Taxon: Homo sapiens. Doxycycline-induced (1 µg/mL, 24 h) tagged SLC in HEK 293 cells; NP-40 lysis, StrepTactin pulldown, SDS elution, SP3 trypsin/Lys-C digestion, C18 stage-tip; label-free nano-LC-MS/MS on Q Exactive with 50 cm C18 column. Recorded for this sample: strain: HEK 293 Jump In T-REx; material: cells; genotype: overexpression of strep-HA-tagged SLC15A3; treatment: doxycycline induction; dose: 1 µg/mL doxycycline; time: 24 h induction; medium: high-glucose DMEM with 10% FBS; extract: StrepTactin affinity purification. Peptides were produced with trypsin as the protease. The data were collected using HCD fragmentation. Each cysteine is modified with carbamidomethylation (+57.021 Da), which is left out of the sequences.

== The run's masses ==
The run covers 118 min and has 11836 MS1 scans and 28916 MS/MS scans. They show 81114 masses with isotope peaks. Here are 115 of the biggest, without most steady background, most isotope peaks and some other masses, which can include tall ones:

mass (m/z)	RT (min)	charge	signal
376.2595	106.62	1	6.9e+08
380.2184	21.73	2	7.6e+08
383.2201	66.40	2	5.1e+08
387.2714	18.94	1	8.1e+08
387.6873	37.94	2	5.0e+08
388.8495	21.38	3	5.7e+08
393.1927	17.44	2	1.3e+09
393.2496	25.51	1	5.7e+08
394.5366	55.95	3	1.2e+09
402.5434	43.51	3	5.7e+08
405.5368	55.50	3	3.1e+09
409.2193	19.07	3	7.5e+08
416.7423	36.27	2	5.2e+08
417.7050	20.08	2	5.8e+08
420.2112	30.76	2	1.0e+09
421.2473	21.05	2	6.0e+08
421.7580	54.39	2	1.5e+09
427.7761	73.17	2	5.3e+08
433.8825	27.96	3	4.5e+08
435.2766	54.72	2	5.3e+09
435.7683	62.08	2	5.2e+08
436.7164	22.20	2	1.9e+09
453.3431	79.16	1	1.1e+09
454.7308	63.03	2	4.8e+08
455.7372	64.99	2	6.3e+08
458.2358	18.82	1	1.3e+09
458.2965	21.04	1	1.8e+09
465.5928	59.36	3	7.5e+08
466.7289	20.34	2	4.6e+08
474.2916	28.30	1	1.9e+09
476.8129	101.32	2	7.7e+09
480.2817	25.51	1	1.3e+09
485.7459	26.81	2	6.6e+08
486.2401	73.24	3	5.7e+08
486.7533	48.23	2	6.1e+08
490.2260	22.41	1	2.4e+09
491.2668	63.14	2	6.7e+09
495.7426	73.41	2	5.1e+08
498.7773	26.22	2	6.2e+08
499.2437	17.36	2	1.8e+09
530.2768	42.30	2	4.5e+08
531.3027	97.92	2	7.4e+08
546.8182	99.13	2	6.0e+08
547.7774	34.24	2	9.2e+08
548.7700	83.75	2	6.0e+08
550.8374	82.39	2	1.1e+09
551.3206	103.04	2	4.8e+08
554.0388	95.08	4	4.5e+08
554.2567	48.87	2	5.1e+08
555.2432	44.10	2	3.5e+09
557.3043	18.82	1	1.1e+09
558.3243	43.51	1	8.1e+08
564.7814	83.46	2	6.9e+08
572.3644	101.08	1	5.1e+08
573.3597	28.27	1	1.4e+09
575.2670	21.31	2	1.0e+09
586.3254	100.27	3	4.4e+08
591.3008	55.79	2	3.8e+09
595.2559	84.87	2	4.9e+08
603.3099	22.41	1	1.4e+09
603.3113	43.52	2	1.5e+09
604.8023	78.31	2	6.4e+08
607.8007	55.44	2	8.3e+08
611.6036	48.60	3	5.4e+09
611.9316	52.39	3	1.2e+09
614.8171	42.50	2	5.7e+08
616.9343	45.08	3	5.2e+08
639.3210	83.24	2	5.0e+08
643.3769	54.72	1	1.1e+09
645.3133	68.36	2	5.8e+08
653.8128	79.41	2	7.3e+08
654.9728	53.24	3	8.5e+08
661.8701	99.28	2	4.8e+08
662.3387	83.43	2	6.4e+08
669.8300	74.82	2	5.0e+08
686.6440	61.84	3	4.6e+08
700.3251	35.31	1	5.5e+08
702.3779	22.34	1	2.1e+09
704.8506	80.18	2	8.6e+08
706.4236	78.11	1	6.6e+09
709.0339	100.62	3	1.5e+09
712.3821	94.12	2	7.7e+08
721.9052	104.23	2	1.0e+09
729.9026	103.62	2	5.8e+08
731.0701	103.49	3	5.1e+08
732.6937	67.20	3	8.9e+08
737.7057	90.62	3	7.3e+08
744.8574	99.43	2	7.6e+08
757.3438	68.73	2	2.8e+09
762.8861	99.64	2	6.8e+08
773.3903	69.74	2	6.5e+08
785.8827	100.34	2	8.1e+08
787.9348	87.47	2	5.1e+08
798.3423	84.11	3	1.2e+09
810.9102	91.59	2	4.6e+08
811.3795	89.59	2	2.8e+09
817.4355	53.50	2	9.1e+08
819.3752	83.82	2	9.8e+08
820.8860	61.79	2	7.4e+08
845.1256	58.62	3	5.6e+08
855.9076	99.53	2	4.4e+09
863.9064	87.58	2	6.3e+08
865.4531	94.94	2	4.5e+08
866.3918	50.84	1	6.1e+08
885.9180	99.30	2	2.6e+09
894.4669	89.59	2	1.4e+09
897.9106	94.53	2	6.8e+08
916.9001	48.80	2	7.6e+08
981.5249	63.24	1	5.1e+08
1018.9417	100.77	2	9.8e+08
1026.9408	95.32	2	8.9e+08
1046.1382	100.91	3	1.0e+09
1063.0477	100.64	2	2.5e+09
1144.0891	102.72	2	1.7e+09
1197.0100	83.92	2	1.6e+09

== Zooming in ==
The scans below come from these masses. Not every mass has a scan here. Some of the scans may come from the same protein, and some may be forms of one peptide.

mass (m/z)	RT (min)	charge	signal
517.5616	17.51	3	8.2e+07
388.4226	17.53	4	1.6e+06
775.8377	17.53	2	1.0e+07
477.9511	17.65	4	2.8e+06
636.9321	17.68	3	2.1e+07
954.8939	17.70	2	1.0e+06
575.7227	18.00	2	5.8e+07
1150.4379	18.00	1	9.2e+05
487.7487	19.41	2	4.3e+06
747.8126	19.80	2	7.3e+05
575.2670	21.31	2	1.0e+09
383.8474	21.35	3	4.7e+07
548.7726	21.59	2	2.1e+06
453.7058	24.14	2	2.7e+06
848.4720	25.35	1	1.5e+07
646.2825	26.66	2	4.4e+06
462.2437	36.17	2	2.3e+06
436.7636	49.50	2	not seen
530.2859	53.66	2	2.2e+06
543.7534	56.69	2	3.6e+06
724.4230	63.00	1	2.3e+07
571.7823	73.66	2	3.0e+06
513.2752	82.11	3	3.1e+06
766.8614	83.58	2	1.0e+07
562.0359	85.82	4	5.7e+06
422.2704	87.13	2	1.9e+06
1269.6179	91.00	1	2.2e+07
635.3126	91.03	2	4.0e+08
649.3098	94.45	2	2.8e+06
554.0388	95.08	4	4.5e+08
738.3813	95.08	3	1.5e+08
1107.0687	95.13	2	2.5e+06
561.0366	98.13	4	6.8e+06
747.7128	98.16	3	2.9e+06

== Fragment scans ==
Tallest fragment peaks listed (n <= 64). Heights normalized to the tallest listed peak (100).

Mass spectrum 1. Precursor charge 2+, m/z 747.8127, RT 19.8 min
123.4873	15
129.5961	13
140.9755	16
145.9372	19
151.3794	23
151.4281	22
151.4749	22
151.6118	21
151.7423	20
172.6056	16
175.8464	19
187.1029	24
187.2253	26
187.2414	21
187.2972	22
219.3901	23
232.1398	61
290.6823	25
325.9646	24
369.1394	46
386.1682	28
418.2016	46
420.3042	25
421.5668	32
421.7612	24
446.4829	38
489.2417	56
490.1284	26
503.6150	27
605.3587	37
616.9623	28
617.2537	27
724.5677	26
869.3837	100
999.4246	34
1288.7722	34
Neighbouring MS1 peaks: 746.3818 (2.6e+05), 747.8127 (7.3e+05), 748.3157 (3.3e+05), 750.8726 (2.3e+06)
Potential peptides:
1. (pyro)-QEQQEGGHEAGEGR (probable)
Fragment matches: y2 232.1398, b3 369.1394, internal EQQ 386.1682, y4 418.2016, y5 489.2417, y9 869.3837

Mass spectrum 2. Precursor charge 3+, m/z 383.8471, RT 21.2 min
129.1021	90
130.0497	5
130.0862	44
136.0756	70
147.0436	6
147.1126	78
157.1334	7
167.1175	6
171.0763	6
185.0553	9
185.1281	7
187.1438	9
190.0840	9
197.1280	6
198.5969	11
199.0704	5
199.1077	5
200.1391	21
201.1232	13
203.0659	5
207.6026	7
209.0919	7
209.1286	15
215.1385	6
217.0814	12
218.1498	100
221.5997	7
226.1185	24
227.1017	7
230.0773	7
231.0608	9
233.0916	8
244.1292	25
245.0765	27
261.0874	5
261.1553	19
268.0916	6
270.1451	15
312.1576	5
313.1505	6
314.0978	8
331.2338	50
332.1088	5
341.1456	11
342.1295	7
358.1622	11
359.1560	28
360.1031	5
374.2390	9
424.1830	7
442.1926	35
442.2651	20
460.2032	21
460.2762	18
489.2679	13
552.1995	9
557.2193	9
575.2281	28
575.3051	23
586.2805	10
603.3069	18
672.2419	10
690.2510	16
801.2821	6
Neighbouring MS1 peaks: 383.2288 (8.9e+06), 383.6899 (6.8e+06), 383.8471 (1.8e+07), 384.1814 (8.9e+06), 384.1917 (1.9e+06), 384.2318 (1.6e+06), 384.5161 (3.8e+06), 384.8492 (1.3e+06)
Potential peptides:
1. KDDTDDEIAK (secure)
Fragment matches: y1-18 129.1021, y1-17 130.0862, y1 147.1126, internal IA-28 157.1334, b3-18^2 171.0763, internal IA 185.1281, internal DT-18 199.0704, y2-18 200.1391, y2-17 201.1232, internal DD-28 203.0659, internal DT 217.0814, y2 218.1498, b4-18^2 221.5997, b2-18 226.1185, b2-17 227.1017, internal DD 231.0608, b2 244.1292, internal DE 245.0765, internal DDT-18 314.0978, y3 331.2338, internal DDT 332.1088, b3-18 341.1456, b3-17 342.1295, internal DEI 358.1622, b3 359.1560, internal DDE 360.1031, b4-18 442.1926, y4-18 442.2651, b4 460.2032, y4 460.2762, b5-18 557.2193, b5 575.2281, y5 575.3051, b6-18 672.2419, b6 690.2510, b7-18 801.2821

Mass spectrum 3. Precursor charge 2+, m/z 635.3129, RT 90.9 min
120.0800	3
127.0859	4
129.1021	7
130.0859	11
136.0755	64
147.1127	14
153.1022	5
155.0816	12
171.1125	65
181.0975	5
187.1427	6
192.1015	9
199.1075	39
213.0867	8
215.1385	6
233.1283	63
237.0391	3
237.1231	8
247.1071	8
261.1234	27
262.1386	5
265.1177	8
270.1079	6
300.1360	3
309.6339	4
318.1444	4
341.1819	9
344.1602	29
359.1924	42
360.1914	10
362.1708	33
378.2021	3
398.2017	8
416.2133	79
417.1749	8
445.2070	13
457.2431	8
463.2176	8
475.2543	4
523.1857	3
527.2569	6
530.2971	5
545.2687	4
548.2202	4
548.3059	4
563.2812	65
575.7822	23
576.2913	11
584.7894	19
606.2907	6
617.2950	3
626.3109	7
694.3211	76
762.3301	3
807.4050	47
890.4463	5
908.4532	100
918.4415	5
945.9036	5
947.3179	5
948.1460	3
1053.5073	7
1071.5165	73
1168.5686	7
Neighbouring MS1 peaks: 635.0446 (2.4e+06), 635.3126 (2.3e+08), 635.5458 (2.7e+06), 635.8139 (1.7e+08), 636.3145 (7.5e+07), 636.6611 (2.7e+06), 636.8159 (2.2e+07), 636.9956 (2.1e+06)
Potential peptides:
1. TPYTIMFGPDK (secure)
Fragment matches: immonium F 120.0800, internal GP-28 127.0859, y1-18 129.1021, y1-17 130.0859, immonium Y 136.0755, y1 147.1127, internal GP 155.0816, a2 171.1125, b2-18 181.0975, internal TI-28 187.1427, b2 199.1075, internal PD 213.0867, internal TI 215.1385, internal PY-28 233.1283, internal YT-28 237.1231, internal YT-18 247.1071, internal PY 261.1234, y2 262.1386, internal YT 265.1177, internal GPD 270.1079, y3-18 341.1819, b3-18 344.1602, y3 359.1924, internal YTI-18 360.1914, b3 362.1708, internal YTI 378.2021, y4-18 398.2017, y4 416.2133, internal FGPD 417.1749, b4-18 445.2070, b4 463.2176, internal PYTI 475.2543, y9-18^2 527.2569, y5-18 545.2687, y5 563.2812, y10-18^2 575.7822, y10^2 584.7894, internal PYTIM 606.2907, precursor-18^2 626.3109, y6 694.3211, y7 807.4050, y8-18 890.4463, y8 908.4532, y9-18 1053.5073, y9 1071.5165, y10 1168.5686

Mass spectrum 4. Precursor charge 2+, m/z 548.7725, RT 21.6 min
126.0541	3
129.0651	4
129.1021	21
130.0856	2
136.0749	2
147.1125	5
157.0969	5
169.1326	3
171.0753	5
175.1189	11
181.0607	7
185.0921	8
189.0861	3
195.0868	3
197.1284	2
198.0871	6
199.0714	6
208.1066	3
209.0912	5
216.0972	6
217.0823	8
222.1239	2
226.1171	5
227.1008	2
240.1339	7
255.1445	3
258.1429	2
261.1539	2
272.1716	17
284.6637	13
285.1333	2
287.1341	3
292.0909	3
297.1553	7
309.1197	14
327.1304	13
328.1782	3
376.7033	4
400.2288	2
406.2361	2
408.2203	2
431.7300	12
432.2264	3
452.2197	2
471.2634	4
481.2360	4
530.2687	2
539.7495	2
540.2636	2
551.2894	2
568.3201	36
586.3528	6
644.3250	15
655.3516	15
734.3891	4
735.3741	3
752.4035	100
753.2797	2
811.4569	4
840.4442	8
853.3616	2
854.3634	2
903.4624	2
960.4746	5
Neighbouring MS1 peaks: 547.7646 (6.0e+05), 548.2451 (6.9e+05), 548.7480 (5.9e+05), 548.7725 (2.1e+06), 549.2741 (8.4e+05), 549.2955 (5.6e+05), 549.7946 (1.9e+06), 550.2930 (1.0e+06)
Potential peptides:
1. ESQPSPAQPR (secure)
Fragment matches: internal PS-28 157.0969, y1 175.1189, internal PS 185.0921, a2 189.0861, internal SQ-18 198.0871, b2-18 199.0714, internal SQ 216.0972, b2 217.0823, internal QP 226.1171, y2-17 255.1445, y2 272.1716, y5^2 284.6637, internal PAQ 297.1553, b3-18 327.1304, y6^2 328.1782, y7^2 376.7033, y3 400.2288, y8-18^2 431.7300, y8-17^2 432.2264, y4 471.2634, precursor-17^2 540.2636, y5-17 551.2894, y5 568.3201, y6 655.3516, y7-18 734.3891, y7-17 735.3741, y7 752.4035

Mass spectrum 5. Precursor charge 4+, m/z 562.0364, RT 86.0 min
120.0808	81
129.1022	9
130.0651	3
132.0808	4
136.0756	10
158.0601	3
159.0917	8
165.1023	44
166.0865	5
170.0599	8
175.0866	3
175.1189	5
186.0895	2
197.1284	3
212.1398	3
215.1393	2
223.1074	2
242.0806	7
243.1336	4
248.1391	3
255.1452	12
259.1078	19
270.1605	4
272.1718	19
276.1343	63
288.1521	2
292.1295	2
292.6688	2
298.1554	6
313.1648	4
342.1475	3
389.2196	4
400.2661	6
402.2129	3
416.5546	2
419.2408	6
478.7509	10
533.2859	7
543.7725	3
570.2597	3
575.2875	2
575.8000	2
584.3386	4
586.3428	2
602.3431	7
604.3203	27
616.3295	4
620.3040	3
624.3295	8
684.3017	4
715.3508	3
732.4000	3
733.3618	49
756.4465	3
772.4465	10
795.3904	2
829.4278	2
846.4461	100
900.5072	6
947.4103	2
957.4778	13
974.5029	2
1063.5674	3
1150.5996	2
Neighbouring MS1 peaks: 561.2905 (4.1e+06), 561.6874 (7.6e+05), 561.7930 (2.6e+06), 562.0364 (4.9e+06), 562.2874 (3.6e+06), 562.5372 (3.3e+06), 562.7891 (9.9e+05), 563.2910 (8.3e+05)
Potential peptides:
1. WKPPM(ox)IDNPSYQGIW(ox)KPR (uncertain)
Fragment matches: immonium Y 136.0756, immonium W 159.0917, y1 175.1189, b4^2 255.1452, y2 272.1718, b2-17 298.1554, y3 400.2661, y10^3 416.5546, y9^2 575.8000, y4 602.3431, y10^2 624.3295, y6 772.4465, y7 900.5072, y8 1063.5674, y9 1150.5996

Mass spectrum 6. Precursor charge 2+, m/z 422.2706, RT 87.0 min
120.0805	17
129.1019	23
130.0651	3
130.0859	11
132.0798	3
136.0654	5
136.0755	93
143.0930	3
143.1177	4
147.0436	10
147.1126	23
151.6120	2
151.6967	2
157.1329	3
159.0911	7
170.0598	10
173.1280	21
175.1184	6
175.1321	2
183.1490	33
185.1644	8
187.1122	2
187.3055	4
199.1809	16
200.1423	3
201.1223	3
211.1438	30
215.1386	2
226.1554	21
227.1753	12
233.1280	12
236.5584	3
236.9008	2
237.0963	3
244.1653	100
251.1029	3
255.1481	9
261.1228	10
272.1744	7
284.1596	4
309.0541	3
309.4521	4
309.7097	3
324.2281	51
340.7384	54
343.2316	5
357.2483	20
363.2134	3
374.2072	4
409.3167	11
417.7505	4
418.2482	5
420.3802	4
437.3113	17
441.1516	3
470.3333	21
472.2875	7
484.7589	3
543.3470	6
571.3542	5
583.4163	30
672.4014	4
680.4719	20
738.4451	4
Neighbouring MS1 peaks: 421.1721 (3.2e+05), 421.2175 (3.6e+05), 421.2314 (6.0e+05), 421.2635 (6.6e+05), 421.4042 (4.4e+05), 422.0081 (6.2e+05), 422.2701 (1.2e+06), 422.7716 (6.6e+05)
Potential peptides:
1. YPLLLPK (secure)
Fragment matches: y1-18 129.1019, y1-17 130.0859, immonium Y 136.0755, y1 147.1126, internal PL-28 183.1490, internal LL-28 199.1809, internal PL 211.1438, y2-18 226.1554, internal LL 227.1753, a2 233.1280, y2 244.1653, b2 261.1228, internal PLL 324.2281, y6^2 340.7384, y3 357.2483, b3 374.2072, internal PLLL 437.3113, y4 470.3333, y5 583.4163, y6 680.4719

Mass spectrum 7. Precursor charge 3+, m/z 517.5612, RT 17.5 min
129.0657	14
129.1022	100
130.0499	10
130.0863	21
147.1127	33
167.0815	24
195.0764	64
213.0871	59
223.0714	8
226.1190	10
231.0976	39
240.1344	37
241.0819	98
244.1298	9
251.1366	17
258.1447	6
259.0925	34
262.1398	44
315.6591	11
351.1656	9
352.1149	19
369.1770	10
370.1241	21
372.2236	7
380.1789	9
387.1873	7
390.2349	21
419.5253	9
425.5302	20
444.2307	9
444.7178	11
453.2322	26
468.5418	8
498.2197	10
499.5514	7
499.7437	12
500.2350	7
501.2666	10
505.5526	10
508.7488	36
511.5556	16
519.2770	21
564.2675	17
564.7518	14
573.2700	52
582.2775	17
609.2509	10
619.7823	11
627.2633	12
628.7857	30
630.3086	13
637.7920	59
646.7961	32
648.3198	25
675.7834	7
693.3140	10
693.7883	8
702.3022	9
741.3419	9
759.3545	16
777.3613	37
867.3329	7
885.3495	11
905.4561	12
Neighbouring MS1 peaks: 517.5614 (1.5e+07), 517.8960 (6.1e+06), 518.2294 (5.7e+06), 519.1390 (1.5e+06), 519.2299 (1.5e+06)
Potential peptides:
1. EEEEEKEEEKDK (secure)
Fragment matches: y1-18 129.1022, y1-17 130.0863, y1 147.1127, a2 231.0976, internal EK-18 240.1344, b2-18 241.0819, y2-18 244.1298, y4-18^2 251.1366, internal EK 258.1447, b2 259.0925, y2 262.1398, y5-18^2 315.6591, internal EEK-18 369.1770, b3-18 370.1241, y3-18 372.2236, y6-18^2 380.1789, internal EEK 387.1873, y3 390.2349, y7-18^2 444.2307, y7-17^2 444.7178, y7^2 453.2322, y4-18 501.2666, y8-18^2 508.7488, precursor-18^3 511.5556, y4 519.2770, y9-18^2 573.2700, y9^2 582.2775, y5-18 630.3086, y10-18^2 637.7920, y10^2 646.7961, y5 648.3198, y6-18 759.3545, y6 777.3613, b7-18 885.3495, y7 905.4561

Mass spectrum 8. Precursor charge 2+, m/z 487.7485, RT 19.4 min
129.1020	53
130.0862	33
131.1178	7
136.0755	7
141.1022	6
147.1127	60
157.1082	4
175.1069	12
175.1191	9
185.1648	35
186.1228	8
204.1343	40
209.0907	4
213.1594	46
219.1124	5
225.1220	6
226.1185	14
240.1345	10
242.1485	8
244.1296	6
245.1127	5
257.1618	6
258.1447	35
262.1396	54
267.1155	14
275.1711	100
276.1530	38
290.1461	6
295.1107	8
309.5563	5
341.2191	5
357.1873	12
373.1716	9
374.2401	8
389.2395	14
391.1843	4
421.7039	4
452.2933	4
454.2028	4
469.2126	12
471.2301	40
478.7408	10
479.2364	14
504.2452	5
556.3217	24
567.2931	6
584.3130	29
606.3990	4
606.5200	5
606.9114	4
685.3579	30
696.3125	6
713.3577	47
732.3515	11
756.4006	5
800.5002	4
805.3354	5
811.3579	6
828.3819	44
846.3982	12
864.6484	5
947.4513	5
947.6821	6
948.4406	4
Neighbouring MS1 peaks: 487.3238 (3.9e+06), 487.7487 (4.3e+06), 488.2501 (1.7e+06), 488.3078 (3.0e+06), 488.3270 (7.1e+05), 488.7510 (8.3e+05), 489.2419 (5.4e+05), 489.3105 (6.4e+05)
Potential peptides:
1. RAENLEDK (secure)
Fragment matches: y1-18 129.1020, y1-17 130.0862, y1 147.1127, y2-18 244.1296, y2-17 245.1127, y2 262.1396, b3 357.1873, y3-18 373.1716, y3 391.1843, b4-17 454.2028, b4 471.2301, precursor-18^2 478.7408, precursor-17^2 479.2364, a5 556.3217, b5-17 567.2931, b5 584.3130, a6 685.3579, b6 713.3577, b7-17 811.3579, b7 828.3819

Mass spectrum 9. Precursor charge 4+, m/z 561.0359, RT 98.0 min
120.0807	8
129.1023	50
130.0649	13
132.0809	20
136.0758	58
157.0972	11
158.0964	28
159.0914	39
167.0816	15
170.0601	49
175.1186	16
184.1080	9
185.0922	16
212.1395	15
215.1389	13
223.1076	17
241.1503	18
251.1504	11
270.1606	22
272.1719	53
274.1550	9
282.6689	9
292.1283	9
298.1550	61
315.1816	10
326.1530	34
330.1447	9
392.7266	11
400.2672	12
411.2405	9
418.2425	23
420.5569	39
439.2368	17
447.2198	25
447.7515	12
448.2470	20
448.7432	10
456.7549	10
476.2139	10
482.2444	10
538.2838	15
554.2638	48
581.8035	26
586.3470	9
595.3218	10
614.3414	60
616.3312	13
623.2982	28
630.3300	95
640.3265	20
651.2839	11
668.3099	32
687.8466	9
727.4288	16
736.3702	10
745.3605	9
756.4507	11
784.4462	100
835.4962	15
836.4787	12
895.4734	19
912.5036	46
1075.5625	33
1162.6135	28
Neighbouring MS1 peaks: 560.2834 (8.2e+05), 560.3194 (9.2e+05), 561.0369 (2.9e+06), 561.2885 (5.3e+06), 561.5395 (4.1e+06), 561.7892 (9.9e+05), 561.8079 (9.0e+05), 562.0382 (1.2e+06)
Potential peptides: no reliable match

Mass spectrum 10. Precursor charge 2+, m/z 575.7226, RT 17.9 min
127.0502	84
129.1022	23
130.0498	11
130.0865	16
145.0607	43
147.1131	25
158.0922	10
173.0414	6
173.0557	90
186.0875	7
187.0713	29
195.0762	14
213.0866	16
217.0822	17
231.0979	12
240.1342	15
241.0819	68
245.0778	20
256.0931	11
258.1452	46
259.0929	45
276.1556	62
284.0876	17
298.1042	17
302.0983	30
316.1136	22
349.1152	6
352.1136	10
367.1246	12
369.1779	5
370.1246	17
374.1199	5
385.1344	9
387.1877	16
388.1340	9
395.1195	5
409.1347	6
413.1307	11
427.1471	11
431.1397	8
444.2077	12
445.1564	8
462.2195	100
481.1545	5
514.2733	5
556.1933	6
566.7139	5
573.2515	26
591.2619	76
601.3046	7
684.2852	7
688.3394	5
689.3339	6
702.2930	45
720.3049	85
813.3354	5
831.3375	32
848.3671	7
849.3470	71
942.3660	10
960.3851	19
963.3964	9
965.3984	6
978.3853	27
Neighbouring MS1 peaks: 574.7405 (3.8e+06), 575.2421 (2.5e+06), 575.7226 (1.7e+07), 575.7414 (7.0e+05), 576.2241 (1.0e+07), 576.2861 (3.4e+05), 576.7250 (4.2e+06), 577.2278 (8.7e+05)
Potential peptides:
1. GDEEEEGEEK (secure)
Fragment matches: y1-18 129.1022, y1-17 130.0865, a2 145.0607, y1 147.1131, b2 173.0557, internal EG 187.0713, internal DE-28 217.0822, internal EE-28 231.0979, internal EE-18 241.0819, internal DE 245.0778, y2-18 258.1452, internal EE 259.0929, y2 276.1556, b3-18 284.0876, internal EEG-18 298.1042, b3 302.0983, internal EEG 316.1136, internal EEE-18 370.1246, internal DEE 374.1199, y3-18 387.1877, internal EEE 388.1340, b4-18 413.1307, b4 431.1397, y4-18 444.2077, internal EEEG 445.1564, y4 462.2195, precursor-18^2 566.7139, y5-18 573.2515, y5 591.2619, y6-18 702.2930, y6 720.3049, y7-18 831.3375, y7 849.3470, y8-18 960.3851, y8 978.3853

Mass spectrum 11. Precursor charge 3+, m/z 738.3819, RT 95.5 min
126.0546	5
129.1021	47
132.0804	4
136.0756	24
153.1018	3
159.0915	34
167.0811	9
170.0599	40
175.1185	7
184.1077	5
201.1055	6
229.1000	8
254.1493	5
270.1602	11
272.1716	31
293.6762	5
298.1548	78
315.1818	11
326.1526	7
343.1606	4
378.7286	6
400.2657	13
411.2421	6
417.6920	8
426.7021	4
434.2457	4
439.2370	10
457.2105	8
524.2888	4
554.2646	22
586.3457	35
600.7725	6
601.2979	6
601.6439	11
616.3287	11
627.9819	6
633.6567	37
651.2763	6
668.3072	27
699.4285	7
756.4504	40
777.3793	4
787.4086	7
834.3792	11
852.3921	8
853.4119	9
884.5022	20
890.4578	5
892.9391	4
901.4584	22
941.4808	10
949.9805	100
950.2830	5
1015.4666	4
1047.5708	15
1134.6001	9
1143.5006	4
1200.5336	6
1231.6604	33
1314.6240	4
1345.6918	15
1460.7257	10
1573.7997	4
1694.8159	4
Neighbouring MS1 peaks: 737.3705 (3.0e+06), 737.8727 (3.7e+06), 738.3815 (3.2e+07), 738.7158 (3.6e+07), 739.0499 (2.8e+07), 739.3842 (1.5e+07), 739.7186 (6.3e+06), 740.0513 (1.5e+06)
Potential peptides:
1. WKPPMIDNPSYQGIWKPR (secure)
Fragment matches: immonium Y 136.0756, immonium W 159.0915, y1 175.1185, internal PM-28 201.1055, internal PM 229.1000, y2 272.1716, y4^2 293.6762, b2-17 298.1548, b2 315.1818, internal PPM 326.1526, internal IDN 343.1606, y6^2 378.7286, y3 400.2657, y7-17^2 434.2457, internal PPMI 439.2370, internal PMID 457.2105, y8^2 524.2888, internal PPMID 554.2646, y4 586.3457, y10^2 616.3287, y16^3 633.6567, internal PPMIDN 668.3072, y5 699.4285, y6 756.4504, y13^2 787.4086, y7 884.5022, y15-17^2 892.9391, y15^2 901.4584, y16^2 949.9805, y8 1047.5708, y9 1134.6001, y10 1231.6604, y11 1345.6918, y12 1460.7257, y13 1573.7997

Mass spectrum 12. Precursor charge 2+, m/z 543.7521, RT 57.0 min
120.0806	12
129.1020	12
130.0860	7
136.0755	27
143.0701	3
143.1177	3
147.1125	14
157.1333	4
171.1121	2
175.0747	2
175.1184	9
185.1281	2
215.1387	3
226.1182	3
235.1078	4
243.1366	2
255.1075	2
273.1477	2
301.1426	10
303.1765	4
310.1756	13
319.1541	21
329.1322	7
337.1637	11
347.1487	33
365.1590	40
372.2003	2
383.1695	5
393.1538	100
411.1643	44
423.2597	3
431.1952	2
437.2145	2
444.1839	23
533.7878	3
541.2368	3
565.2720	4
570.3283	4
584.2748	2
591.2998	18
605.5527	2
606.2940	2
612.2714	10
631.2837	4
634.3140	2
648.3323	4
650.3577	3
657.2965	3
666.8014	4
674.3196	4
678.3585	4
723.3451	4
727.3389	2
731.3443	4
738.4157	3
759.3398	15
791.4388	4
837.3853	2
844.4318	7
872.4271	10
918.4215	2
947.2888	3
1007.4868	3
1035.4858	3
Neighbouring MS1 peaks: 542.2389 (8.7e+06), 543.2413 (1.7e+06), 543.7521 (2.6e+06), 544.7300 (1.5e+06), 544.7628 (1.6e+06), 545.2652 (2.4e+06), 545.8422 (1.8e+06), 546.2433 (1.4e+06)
Potential peptides: none found

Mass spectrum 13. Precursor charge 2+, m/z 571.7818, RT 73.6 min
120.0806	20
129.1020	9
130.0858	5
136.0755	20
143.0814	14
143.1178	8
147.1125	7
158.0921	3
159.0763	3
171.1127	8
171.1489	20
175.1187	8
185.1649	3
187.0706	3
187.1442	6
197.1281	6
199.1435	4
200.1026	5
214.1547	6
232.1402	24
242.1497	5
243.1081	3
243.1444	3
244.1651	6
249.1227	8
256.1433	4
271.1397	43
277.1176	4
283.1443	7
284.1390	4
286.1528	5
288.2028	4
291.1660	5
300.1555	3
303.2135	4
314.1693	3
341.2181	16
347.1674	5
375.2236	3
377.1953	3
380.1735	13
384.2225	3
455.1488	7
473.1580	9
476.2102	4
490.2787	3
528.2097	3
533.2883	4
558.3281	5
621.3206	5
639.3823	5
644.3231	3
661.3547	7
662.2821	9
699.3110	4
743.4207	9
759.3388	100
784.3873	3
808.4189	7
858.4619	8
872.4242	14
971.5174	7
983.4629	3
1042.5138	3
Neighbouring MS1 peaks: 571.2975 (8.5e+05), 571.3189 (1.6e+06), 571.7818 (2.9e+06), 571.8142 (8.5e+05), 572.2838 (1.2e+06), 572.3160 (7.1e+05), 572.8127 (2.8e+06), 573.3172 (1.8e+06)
Potential peptides:
1. AAQLPWEDGR (secure)
Fragment matches: b2 143.0814, y1-17 158.0921, y1 175.1187, internal AQ 200.1026, internal QL-28 214.1547, y2 232.1402, internal QL 242.1497, a3 243.1444, internal PW-28 256.1433, b3 271.1397, internal PW 284.1390, y3 347.1674, y6^2 380.1735, b4 384.2225, y4 476.2102, internal PWED 528.2097, y5 662.2821, y6 759.3388, y7 872.4242, y8-17 983.4629

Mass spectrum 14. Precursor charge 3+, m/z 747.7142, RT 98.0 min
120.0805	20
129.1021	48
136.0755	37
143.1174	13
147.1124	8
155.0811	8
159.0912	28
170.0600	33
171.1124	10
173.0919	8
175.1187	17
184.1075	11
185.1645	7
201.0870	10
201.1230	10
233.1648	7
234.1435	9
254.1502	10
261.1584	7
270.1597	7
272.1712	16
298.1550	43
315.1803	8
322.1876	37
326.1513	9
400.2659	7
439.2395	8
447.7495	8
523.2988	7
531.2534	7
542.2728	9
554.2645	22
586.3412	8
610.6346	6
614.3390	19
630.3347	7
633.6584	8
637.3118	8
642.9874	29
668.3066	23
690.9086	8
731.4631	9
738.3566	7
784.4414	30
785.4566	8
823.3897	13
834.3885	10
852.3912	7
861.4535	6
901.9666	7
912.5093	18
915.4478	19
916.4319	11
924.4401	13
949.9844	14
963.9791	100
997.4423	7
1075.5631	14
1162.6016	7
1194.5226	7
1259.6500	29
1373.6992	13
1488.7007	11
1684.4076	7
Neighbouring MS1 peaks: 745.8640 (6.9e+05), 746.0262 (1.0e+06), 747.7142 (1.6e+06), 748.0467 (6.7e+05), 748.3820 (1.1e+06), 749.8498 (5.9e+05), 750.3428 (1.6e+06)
Potential peptides: unknown

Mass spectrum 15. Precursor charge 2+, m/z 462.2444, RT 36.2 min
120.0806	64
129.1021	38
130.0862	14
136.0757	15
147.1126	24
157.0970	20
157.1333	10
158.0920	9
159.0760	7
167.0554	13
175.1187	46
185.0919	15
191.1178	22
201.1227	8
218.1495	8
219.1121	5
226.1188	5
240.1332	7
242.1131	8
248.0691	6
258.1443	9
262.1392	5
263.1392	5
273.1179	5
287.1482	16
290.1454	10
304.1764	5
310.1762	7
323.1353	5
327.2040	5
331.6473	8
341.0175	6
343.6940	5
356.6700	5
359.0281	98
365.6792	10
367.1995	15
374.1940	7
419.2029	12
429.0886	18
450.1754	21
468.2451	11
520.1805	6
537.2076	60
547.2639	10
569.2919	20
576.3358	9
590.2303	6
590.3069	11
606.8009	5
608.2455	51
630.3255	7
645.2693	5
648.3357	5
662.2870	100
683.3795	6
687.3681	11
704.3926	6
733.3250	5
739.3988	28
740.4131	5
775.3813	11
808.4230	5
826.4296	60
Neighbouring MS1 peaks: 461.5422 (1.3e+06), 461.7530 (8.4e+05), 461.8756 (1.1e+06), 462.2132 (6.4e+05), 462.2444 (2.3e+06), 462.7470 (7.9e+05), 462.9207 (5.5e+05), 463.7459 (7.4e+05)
Potential peptides:
1. PSGITTGYK (secure)
Fragment matches: y1-18 129.1021, y1-17 130.0862, immonium Y 136.0757, y1 147.1126, a2 157.0970, b2 185.0919, internal SGI-18 240.1332, b3 242.1131, internal SGI 258.1443, y2 310.1762, y3 367.1995, y4 468.2451, y5 569.2919, y7 739.3988, y8-18 808.4230, y8 826.4296

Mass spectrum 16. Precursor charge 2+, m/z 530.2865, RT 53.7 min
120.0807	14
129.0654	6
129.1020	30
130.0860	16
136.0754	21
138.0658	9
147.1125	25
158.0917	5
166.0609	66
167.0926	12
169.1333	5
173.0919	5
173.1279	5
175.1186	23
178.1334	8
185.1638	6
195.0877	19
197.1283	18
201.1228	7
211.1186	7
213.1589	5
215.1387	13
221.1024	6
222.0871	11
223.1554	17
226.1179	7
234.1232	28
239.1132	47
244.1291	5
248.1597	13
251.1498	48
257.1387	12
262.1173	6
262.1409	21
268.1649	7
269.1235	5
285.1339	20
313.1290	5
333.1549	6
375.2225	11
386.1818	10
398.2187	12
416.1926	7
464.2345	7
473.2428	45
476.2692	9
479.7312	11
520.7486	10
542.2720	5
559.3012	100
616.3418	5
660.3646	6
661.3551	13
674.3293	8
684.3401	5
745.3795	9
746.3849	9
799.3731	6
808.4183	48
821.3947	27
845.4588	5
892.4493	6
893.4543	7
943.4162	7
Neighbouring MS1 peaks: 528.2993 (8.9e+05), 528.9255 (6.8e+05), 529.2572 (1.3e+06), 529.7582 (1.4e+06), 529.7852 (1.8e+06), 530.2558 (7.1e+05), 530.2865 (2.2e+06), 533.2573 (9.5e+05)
Potential peptides: not identified

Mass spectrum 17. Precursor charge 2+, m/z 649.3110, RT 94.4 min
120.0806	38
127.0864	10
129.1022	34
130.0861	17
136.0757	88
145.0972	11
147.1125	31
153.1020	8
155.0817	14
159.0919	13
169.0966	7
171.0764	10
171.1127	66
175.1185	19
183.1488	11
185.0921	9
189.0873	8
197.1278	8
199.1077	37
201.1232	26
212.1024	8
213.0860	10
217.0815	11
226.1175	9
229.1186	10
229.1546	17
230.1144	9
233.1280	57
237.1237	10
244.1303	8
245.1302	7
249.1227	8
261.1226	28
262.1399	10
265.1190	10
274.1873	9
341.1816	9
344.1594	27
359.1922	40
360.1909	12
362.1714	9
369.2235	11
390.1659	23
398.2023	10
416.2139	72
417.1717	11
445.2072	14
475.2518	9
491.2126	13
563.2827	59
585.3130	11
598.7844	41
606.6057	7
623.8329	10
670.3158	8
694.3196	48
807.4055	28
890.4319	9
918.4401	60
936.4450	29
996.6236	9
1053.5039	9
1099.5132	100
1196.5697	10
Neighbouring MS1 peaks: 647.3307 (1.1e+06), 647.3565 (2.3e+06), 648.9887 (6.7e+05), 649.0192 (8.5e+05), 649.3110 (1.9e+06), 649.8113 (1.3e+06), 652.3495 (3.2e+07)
Relative to scan 3, the neutral mass is about 28.00 Da heavier. Shared peaks include that scan's b3, y1, y2, y3, y4, y5, y6 and y7. Moved by the same mass, divided by the ion's charge: that scan's b4 to 491.2126, y8 to 936.4450, y9 to 1099.5132, y10 to 1196.5697, y10^2 to 598.7844.
Potential peptides:
1. TPYT(fo)IMFGPDK (probable)
Fragment matches: immonium F 120.0806, internal GP-28 127.0864, y1-18 129.1022, y1-17 130.0861, immonium Y 136.0757, y1 147.1125, internal GP 155.0817, a2 171.1127, internal PD-28 185.0921, b2 199.1077, internal PD 213.0860, internal PY-28 233.1280, y2-18 244.1303, internal IM 245.1302, internal PY 261.1226, y2 262.1399, y3-18 341.1816, b3-18 344.1594, y3 359.1922, b3 362.1714, internal PYT(fo) 390.1659, y4-18 398.2023, y4 416.2139, b4 491.2126, y5 563.2827, y10^2 598.7844, y6 694.3196, y7 807.4055, y8-18 918.4401, y8 936.4450, y9 1099.5132, y10 1196.5697

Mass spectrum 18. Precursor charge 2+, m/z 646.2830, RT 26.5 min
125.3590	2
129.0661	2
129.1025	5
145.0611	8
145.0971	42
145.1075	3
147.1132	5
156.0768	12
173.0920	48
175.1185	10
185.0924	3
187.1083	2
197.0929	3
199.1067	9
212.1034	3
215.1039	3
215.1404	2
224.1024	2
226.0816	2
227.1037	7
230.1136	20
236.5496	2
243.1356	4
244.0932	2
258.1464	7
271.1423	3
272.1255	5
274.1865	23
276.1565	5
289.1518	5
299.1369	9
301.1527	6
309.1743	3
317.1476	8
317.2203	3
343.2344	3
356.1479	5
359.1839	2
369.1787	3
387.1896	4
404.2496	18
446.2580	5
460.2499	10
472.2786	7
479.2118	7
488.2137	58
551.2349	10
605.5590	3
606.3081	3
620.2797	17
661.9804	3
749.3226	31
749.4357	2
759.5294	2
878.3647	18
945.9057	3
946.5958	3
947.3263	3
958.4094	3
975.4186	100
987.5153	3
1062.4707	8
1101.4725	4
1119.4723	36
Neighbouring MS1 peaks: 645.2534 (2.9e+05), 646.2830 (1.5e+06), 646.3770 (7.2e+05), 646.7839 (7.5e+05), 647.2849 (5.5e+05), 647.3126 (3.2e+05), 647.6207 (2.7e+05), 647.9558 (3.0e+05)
Potential peptides:
1. TAGSPEECGEVR (secure)
Fragment matches: internal AG 129.0661, internal GS 145.0611, a2 145.0971, b2 173.0920, y1 175.1185, internal SP 185.0924, internal PE-28 199.1067, b3-18 212.1034, internal PE 227.1037, b3 230.1136, y2 274.1865, a4 289.1518, b4-18 299.1369, b4 317.1476, y4 460.2499, y8-18^2 479.2118, y8^2 488.2137, y10-18^2 551.2349, y5 620.2797, y6 749.3226, y7 878.3647, y8 975.4186, y10-18 1101.4725, y10 1119.4723

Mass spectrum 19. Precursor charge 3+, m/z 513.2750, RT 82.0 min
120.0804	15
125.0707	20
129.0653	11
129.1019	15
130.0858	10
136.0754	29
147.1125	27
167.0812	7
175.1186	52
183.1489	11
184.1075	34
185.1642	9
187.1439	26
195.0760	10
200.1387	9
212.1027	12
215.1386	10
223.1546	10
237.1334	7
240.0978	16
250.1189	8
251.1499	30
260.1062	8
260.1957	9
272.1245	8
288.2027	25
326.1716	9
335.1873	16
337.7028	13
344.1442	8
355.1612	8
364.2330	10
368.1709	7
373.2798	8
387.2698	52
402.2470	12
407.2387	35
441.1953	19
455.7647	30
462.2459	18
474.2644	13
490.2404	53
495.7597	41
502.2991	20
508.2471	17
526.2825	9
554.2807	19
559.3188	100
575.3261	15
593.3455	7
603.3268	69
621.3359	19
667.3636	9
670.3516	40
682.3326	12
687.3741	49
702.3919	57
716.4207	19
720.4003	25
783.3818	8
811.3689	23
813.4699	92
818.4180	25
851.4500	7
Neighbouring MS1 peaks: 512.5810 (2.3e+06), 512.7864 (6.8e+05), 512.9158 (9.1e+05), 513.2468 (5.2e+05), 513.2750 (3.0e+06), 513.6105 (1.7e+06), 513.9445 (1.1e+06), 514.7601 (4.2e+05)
Potential peptides:
1. EQLHLVMQGDVIR (secure)
Fragment matches: y1 175.1186, internal LH-28 223.1546, b2-18 240.0978, internal LH 251.1499, internal MQ 260.1062, internal GDV 272.1245, y2 288.2027, y6-18^2 335.1873, internal LHL 364.2330, y3 387.2698, b4-18 490.2404, y4 502.2991, b4 508.2471, y5 559.3188, b5-18 603.3268, b5 621.3359, y6-17 670.3516, y6 687.3741, b6-18 702.3919, b6 720.4003, y7 818.4180, b7 851.4500

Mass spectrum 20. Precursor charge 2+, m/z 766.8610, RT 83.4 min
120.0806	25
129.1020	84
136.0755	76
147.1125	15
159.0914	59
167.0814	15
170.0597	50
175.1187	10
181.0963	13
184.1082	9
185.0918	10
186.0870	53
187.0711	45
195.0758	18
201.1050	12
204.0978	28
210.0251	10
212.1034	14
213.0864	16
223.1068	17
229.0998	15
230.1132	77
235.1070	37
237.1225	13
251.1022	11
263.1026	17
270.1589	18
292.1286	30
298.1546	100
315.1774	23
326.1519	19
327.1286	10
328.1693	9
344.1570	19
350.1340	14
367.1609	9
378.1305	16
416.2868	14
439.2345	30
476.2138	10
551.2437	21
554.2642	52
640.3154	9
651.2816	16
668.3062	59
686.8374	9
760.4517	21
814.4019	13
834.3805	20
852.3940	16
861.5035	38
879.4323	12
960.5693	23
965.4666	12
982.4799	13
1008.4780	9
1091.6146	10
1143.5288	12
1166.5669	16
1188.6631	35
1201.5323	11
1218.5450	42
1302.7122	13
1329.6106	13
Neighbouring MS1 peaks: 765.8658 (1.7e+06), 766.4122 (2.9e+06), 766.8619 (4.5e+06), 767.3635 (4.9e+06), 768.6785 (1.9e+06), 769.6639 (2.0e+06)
Relative to scan 11, this peptide measures about 680.42 Da lighter. Recurring here: scan 11's b2. Moved by the same mass: scan 11's y8 to 367.1609 (y3 here), y10 to 551.2437 (y5 here).
Potential peptides:
1. WKPPMIDNPSYQG (favoured)
Fragment matches: immonium Y 136.0755, immonium W 159.0914, y2-18 186.0870, y2-17 187.0711, y2 204.0978, b2-17 298.1546, b2 315.1774, internal PPM 326.1519, internal DNP 327.1286, y3-17 350.1340, y3 367.1609, internal PPMI 439.2345, internal PSYQ 476.2138, y5 551.2437, internal PPMID 554.2642, internal PPMIDN 668.3062, b8-17 965.4666, b8 982.4799, b10 1166.5669, y11-17 1201.5323, y11 1218.5450, b11 1329.6106

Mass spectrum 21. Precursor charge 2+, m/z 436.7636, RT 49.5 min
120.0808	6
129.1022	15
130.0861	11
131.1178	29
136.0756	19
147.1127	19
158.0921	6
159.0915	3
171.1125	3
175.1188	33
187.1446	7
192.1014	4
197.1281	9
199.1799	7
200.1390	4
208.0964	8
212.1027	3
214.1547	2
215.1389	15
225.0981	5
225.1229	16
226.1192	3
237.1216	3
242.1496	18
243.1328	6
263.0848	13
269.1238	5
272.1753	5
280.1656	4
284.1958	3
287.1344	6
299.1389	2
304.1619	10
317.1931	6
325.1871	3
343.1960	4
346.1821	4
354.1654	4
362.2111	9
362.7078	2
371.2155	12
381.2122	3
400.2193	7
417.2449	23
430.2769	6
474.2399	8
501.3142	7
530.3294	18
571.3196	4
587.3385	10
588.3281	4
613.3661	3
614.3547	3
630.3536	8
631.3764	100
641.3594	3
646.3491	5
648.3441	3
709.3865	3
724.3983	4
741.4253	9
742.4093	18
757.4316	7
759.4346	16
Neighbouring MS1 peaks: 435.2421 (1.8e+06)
Potential peptides:
1. LQTIIER (secure)
Fragment matches: y1-17 158.0921, y1 175.1188, internal TI-28 187.1446, internal TI-18 197.1281, a2 214.1547, internal TI 215.1389, b2-17 225.1229, b2 242.1496, internal IE 243.1328, y2-17 287.1344, y2 304.1619, b3-18 325.1871, b3 343.1960, y6-18^2 371.2155, y3-17 400.2193, y3 417.2449, y4 530.3294, y5-18 613.3661, y5-17 614.3547, y5 631.3764, y6-18 741.4253, y6-17 742.4093, y6 759.4346

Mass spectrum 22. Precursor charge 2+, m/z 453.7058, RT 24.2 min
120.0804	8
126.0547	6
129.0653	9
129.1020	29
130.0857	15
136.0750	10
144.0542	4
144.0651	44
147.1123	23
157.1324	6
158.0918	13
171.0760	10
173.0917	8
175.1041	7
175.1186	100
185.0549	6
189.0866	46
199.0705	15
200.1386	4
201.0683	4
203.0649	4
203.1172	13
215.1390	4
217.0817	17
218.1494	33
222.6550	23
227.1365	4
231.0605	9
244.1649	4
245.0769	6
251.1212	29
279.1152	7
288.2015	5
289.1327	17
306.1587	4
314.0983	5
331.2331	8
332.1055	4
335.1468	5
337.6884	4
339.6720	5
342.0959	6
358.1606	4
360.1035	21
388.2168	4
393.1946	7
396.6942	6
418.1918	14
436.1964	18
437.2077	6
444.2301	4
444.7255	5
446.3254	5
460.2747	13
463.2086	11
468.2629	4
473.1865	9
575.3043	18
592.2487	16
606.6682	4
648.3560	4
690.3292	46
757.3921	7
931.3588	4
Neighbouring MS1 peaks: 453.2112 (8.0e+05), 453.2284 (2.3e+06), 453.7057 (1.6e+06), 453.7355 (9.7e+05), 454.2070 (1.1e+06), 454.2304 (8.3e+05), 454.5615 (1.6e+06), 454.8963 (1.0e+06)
Against scan 2, the neutral mass is about 243.12 Da lighter. The peaks in common include that scan's y1, y2, y3, y4 and y5. Moved by the same mass: scan 2's b4 to 217.0817 (b2 here), b5 to 332.1055 (b3 here).
Potential peptides:
1. DTDDEIAK (secure)
Fragment matches: y1-18 129.1020, y1-17 130.0857, y1 147.1123, a2 189.0866, b2-18 199.0705, y2-18 200.1386, b2 217.0817, y2 218.1494, b3-18 314.0983, y3 331.2331, b3 332.1055, internal DEI 358.1606, internal DDE 360.1035, y4 460.2747, internal DDEI 473.1865, y5 575.3043, y6 690.3292

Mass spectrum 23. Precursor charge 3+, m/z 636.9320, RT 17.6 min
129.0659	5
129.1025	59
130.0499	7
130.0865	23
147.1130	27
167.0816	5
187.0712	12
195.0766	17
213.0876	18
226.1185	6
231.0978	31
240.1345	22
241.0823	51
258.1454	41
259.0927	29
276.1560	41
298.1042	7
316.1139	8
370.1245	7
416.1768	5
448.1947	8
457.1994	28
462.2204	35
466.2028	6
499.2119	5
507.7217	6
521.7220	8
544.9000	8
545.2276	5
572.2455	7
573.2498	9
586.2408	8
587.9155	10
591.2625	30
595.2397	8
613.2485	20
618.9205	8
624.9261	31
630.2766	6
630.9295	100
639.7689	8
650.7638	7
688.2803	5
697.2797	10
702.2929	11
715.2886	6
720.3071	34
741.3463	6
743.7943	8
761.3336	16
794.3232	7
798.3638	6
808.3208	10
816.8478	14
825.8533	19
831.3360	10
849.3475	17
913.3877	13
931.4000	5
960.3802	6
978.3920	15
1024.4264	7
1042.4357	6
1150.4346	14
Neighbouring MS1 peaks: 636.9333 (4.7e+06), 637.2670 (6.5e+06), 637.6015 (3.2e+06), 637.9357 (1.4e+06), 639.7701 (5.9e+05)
Compared with scan 10, this peptide measures about 758.34 Da heavier. The peaks in common include scan 10's y1, y2, y4, y5, y6, y7 and y8. Shifted by that mass: that scan's b2 to 931.4000 (b8 here).
Potential peptides:
1. EEEKDKGDEEEEGEEK (secure)
Fragment matches: y1-18 129.1025, y1-17 130.0865, y1 147.1130, internal EG 187.0712, a2 231.0978, b2-18 241.0823, y2-18 258.1454, b2 259.0927, y2 276.1560, internal EEG-18 298.1042, internal EEG 316.1139, b3-18 370.1245, y7-18^2 416.1768, b8-18^2 457.1994, y4 462.2204, b8^2 466.2028, b9-18^2 521.7220, y5-18 573.2498, b10-18^2 586.2408, y5 591.2625, b5-18 613.2485, precursor-18^3 630.9295, y11^2 639.7689, b11-18^2 650.7638, y12-18^2 688.2803, y12^2 697.2797, y6-18 702.2929, b12-18^2 715.2886, y6 720.3071, b6-18 741.3463, b13-18^2 743.7943, y13^2 761.3336, b7-18 798.3638, b14-18^2 808.3208, y14-18^2 816.8478, y14^2 825.8533, y7-18 831.3360, y7 849.3475, b8-18 913.3877, b8 931.4000, y8-18 960.3802, y8 978.3920, b9-18 1042.4357, y10 1150.4346

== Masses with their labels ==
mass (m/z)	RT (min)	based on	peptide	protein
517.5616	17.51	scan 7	EEEEEKEEEKDK	CANX
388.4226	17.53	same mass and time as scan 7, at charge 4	EEEEEKEEEKDK	CANX
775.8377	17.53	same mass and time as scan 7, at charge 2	EEEEEKEEEKDK	CANX
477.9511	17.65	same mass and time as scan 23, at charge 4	EEEKDKGDEEEEGEEK	CANX
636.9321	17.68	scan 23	EEEKDKGDEEEEGEEK	CANX
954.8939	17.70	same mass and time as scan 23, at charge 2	EEEKDKGDEEEEGEEK	CANX
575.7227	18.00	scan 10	GDEEEEGEEK	CANX
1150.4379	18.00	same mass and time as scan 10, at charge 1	GDEEEEGEEK	CANX
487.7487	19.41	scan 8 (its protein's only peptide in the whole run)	RAENLEDK	GINM1 (rests on one peptide)
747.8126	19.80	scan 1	(pyro)-QEQQEGGHEAGEGR	FBXO31
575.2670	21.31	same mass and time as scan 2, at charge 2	KDDTDDEIAK	CANX
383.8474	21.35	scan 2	KDDTDDEIAK	CANX
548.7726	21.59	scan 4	ESQPSPAQPR	FBXO31
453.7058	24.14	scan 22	DTDDEIAK	CANX
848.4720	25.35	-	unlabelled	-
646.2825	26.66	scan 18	TAGSPEECGEVR	TMEM200B
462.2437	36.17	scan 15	PSGITTGYK	B4GALT7
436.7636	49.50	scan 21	LQTIIER	-
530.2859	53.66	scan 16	unlabelled	-
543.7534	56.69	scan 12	unlabelled	-
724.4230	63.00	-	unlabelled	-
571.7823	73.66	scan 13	AAQLPWEDGR	B4GALT7
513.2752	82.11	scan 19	EQLHLVMQGDVIR	MYBBP1A
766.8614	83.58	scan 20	WKPPMIDNPSYQG (uncertain)	CANX, if the peptide is right
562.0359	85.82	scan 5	WKPPM(ox)IDNPSYQGIW(ox)KPR (uncertain)	CANX, if the peptide is right
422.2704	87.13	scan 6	YPLLLPK	YY1AP1 (or a close relative)
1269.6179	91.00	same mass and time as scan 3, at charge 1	TPYTIMFGPDK	CANX
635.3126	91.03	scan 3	TPYTIMFGPDK	CANX
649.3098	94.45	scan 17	TPYT(fo)IMFGPDK	CANX
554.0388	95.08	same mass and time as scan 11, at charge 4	WKPPMIDNPSYQGIWKPR	CANX
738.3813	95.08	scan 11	WKPPMIDNPSYQGIWKPR	CANX
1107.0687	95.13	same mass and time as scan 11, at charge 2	WKPPMIDNPSYQGIWKPR	CANX
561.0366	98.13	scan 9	unlabelled	-
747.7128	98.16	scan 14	unlabelled	-

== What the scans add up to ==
- Scans 1 and 4: 2 peptides of F-box only protein 31 (FBXO31, Q5XUX0). These scans cover residues 379-392 and 399-408 of its 539 residues.
- Scans 2, 3, 7, 10, 11, 17, 22 and 23: 7 peptides of Calnexin (CANX, P27824). These scans cover residues 90-99, 183-193, 383-400 and 526-547 of its 592 residues. Scans 5 and 20 may belong here too.
- Scans 13 and 15: 2 peptides of Beta-1,4-galactosyltransferase 7 (B4GALT7, Q9UBV7). These scans cover residues 8-17 and 245-253 of its 327 residues.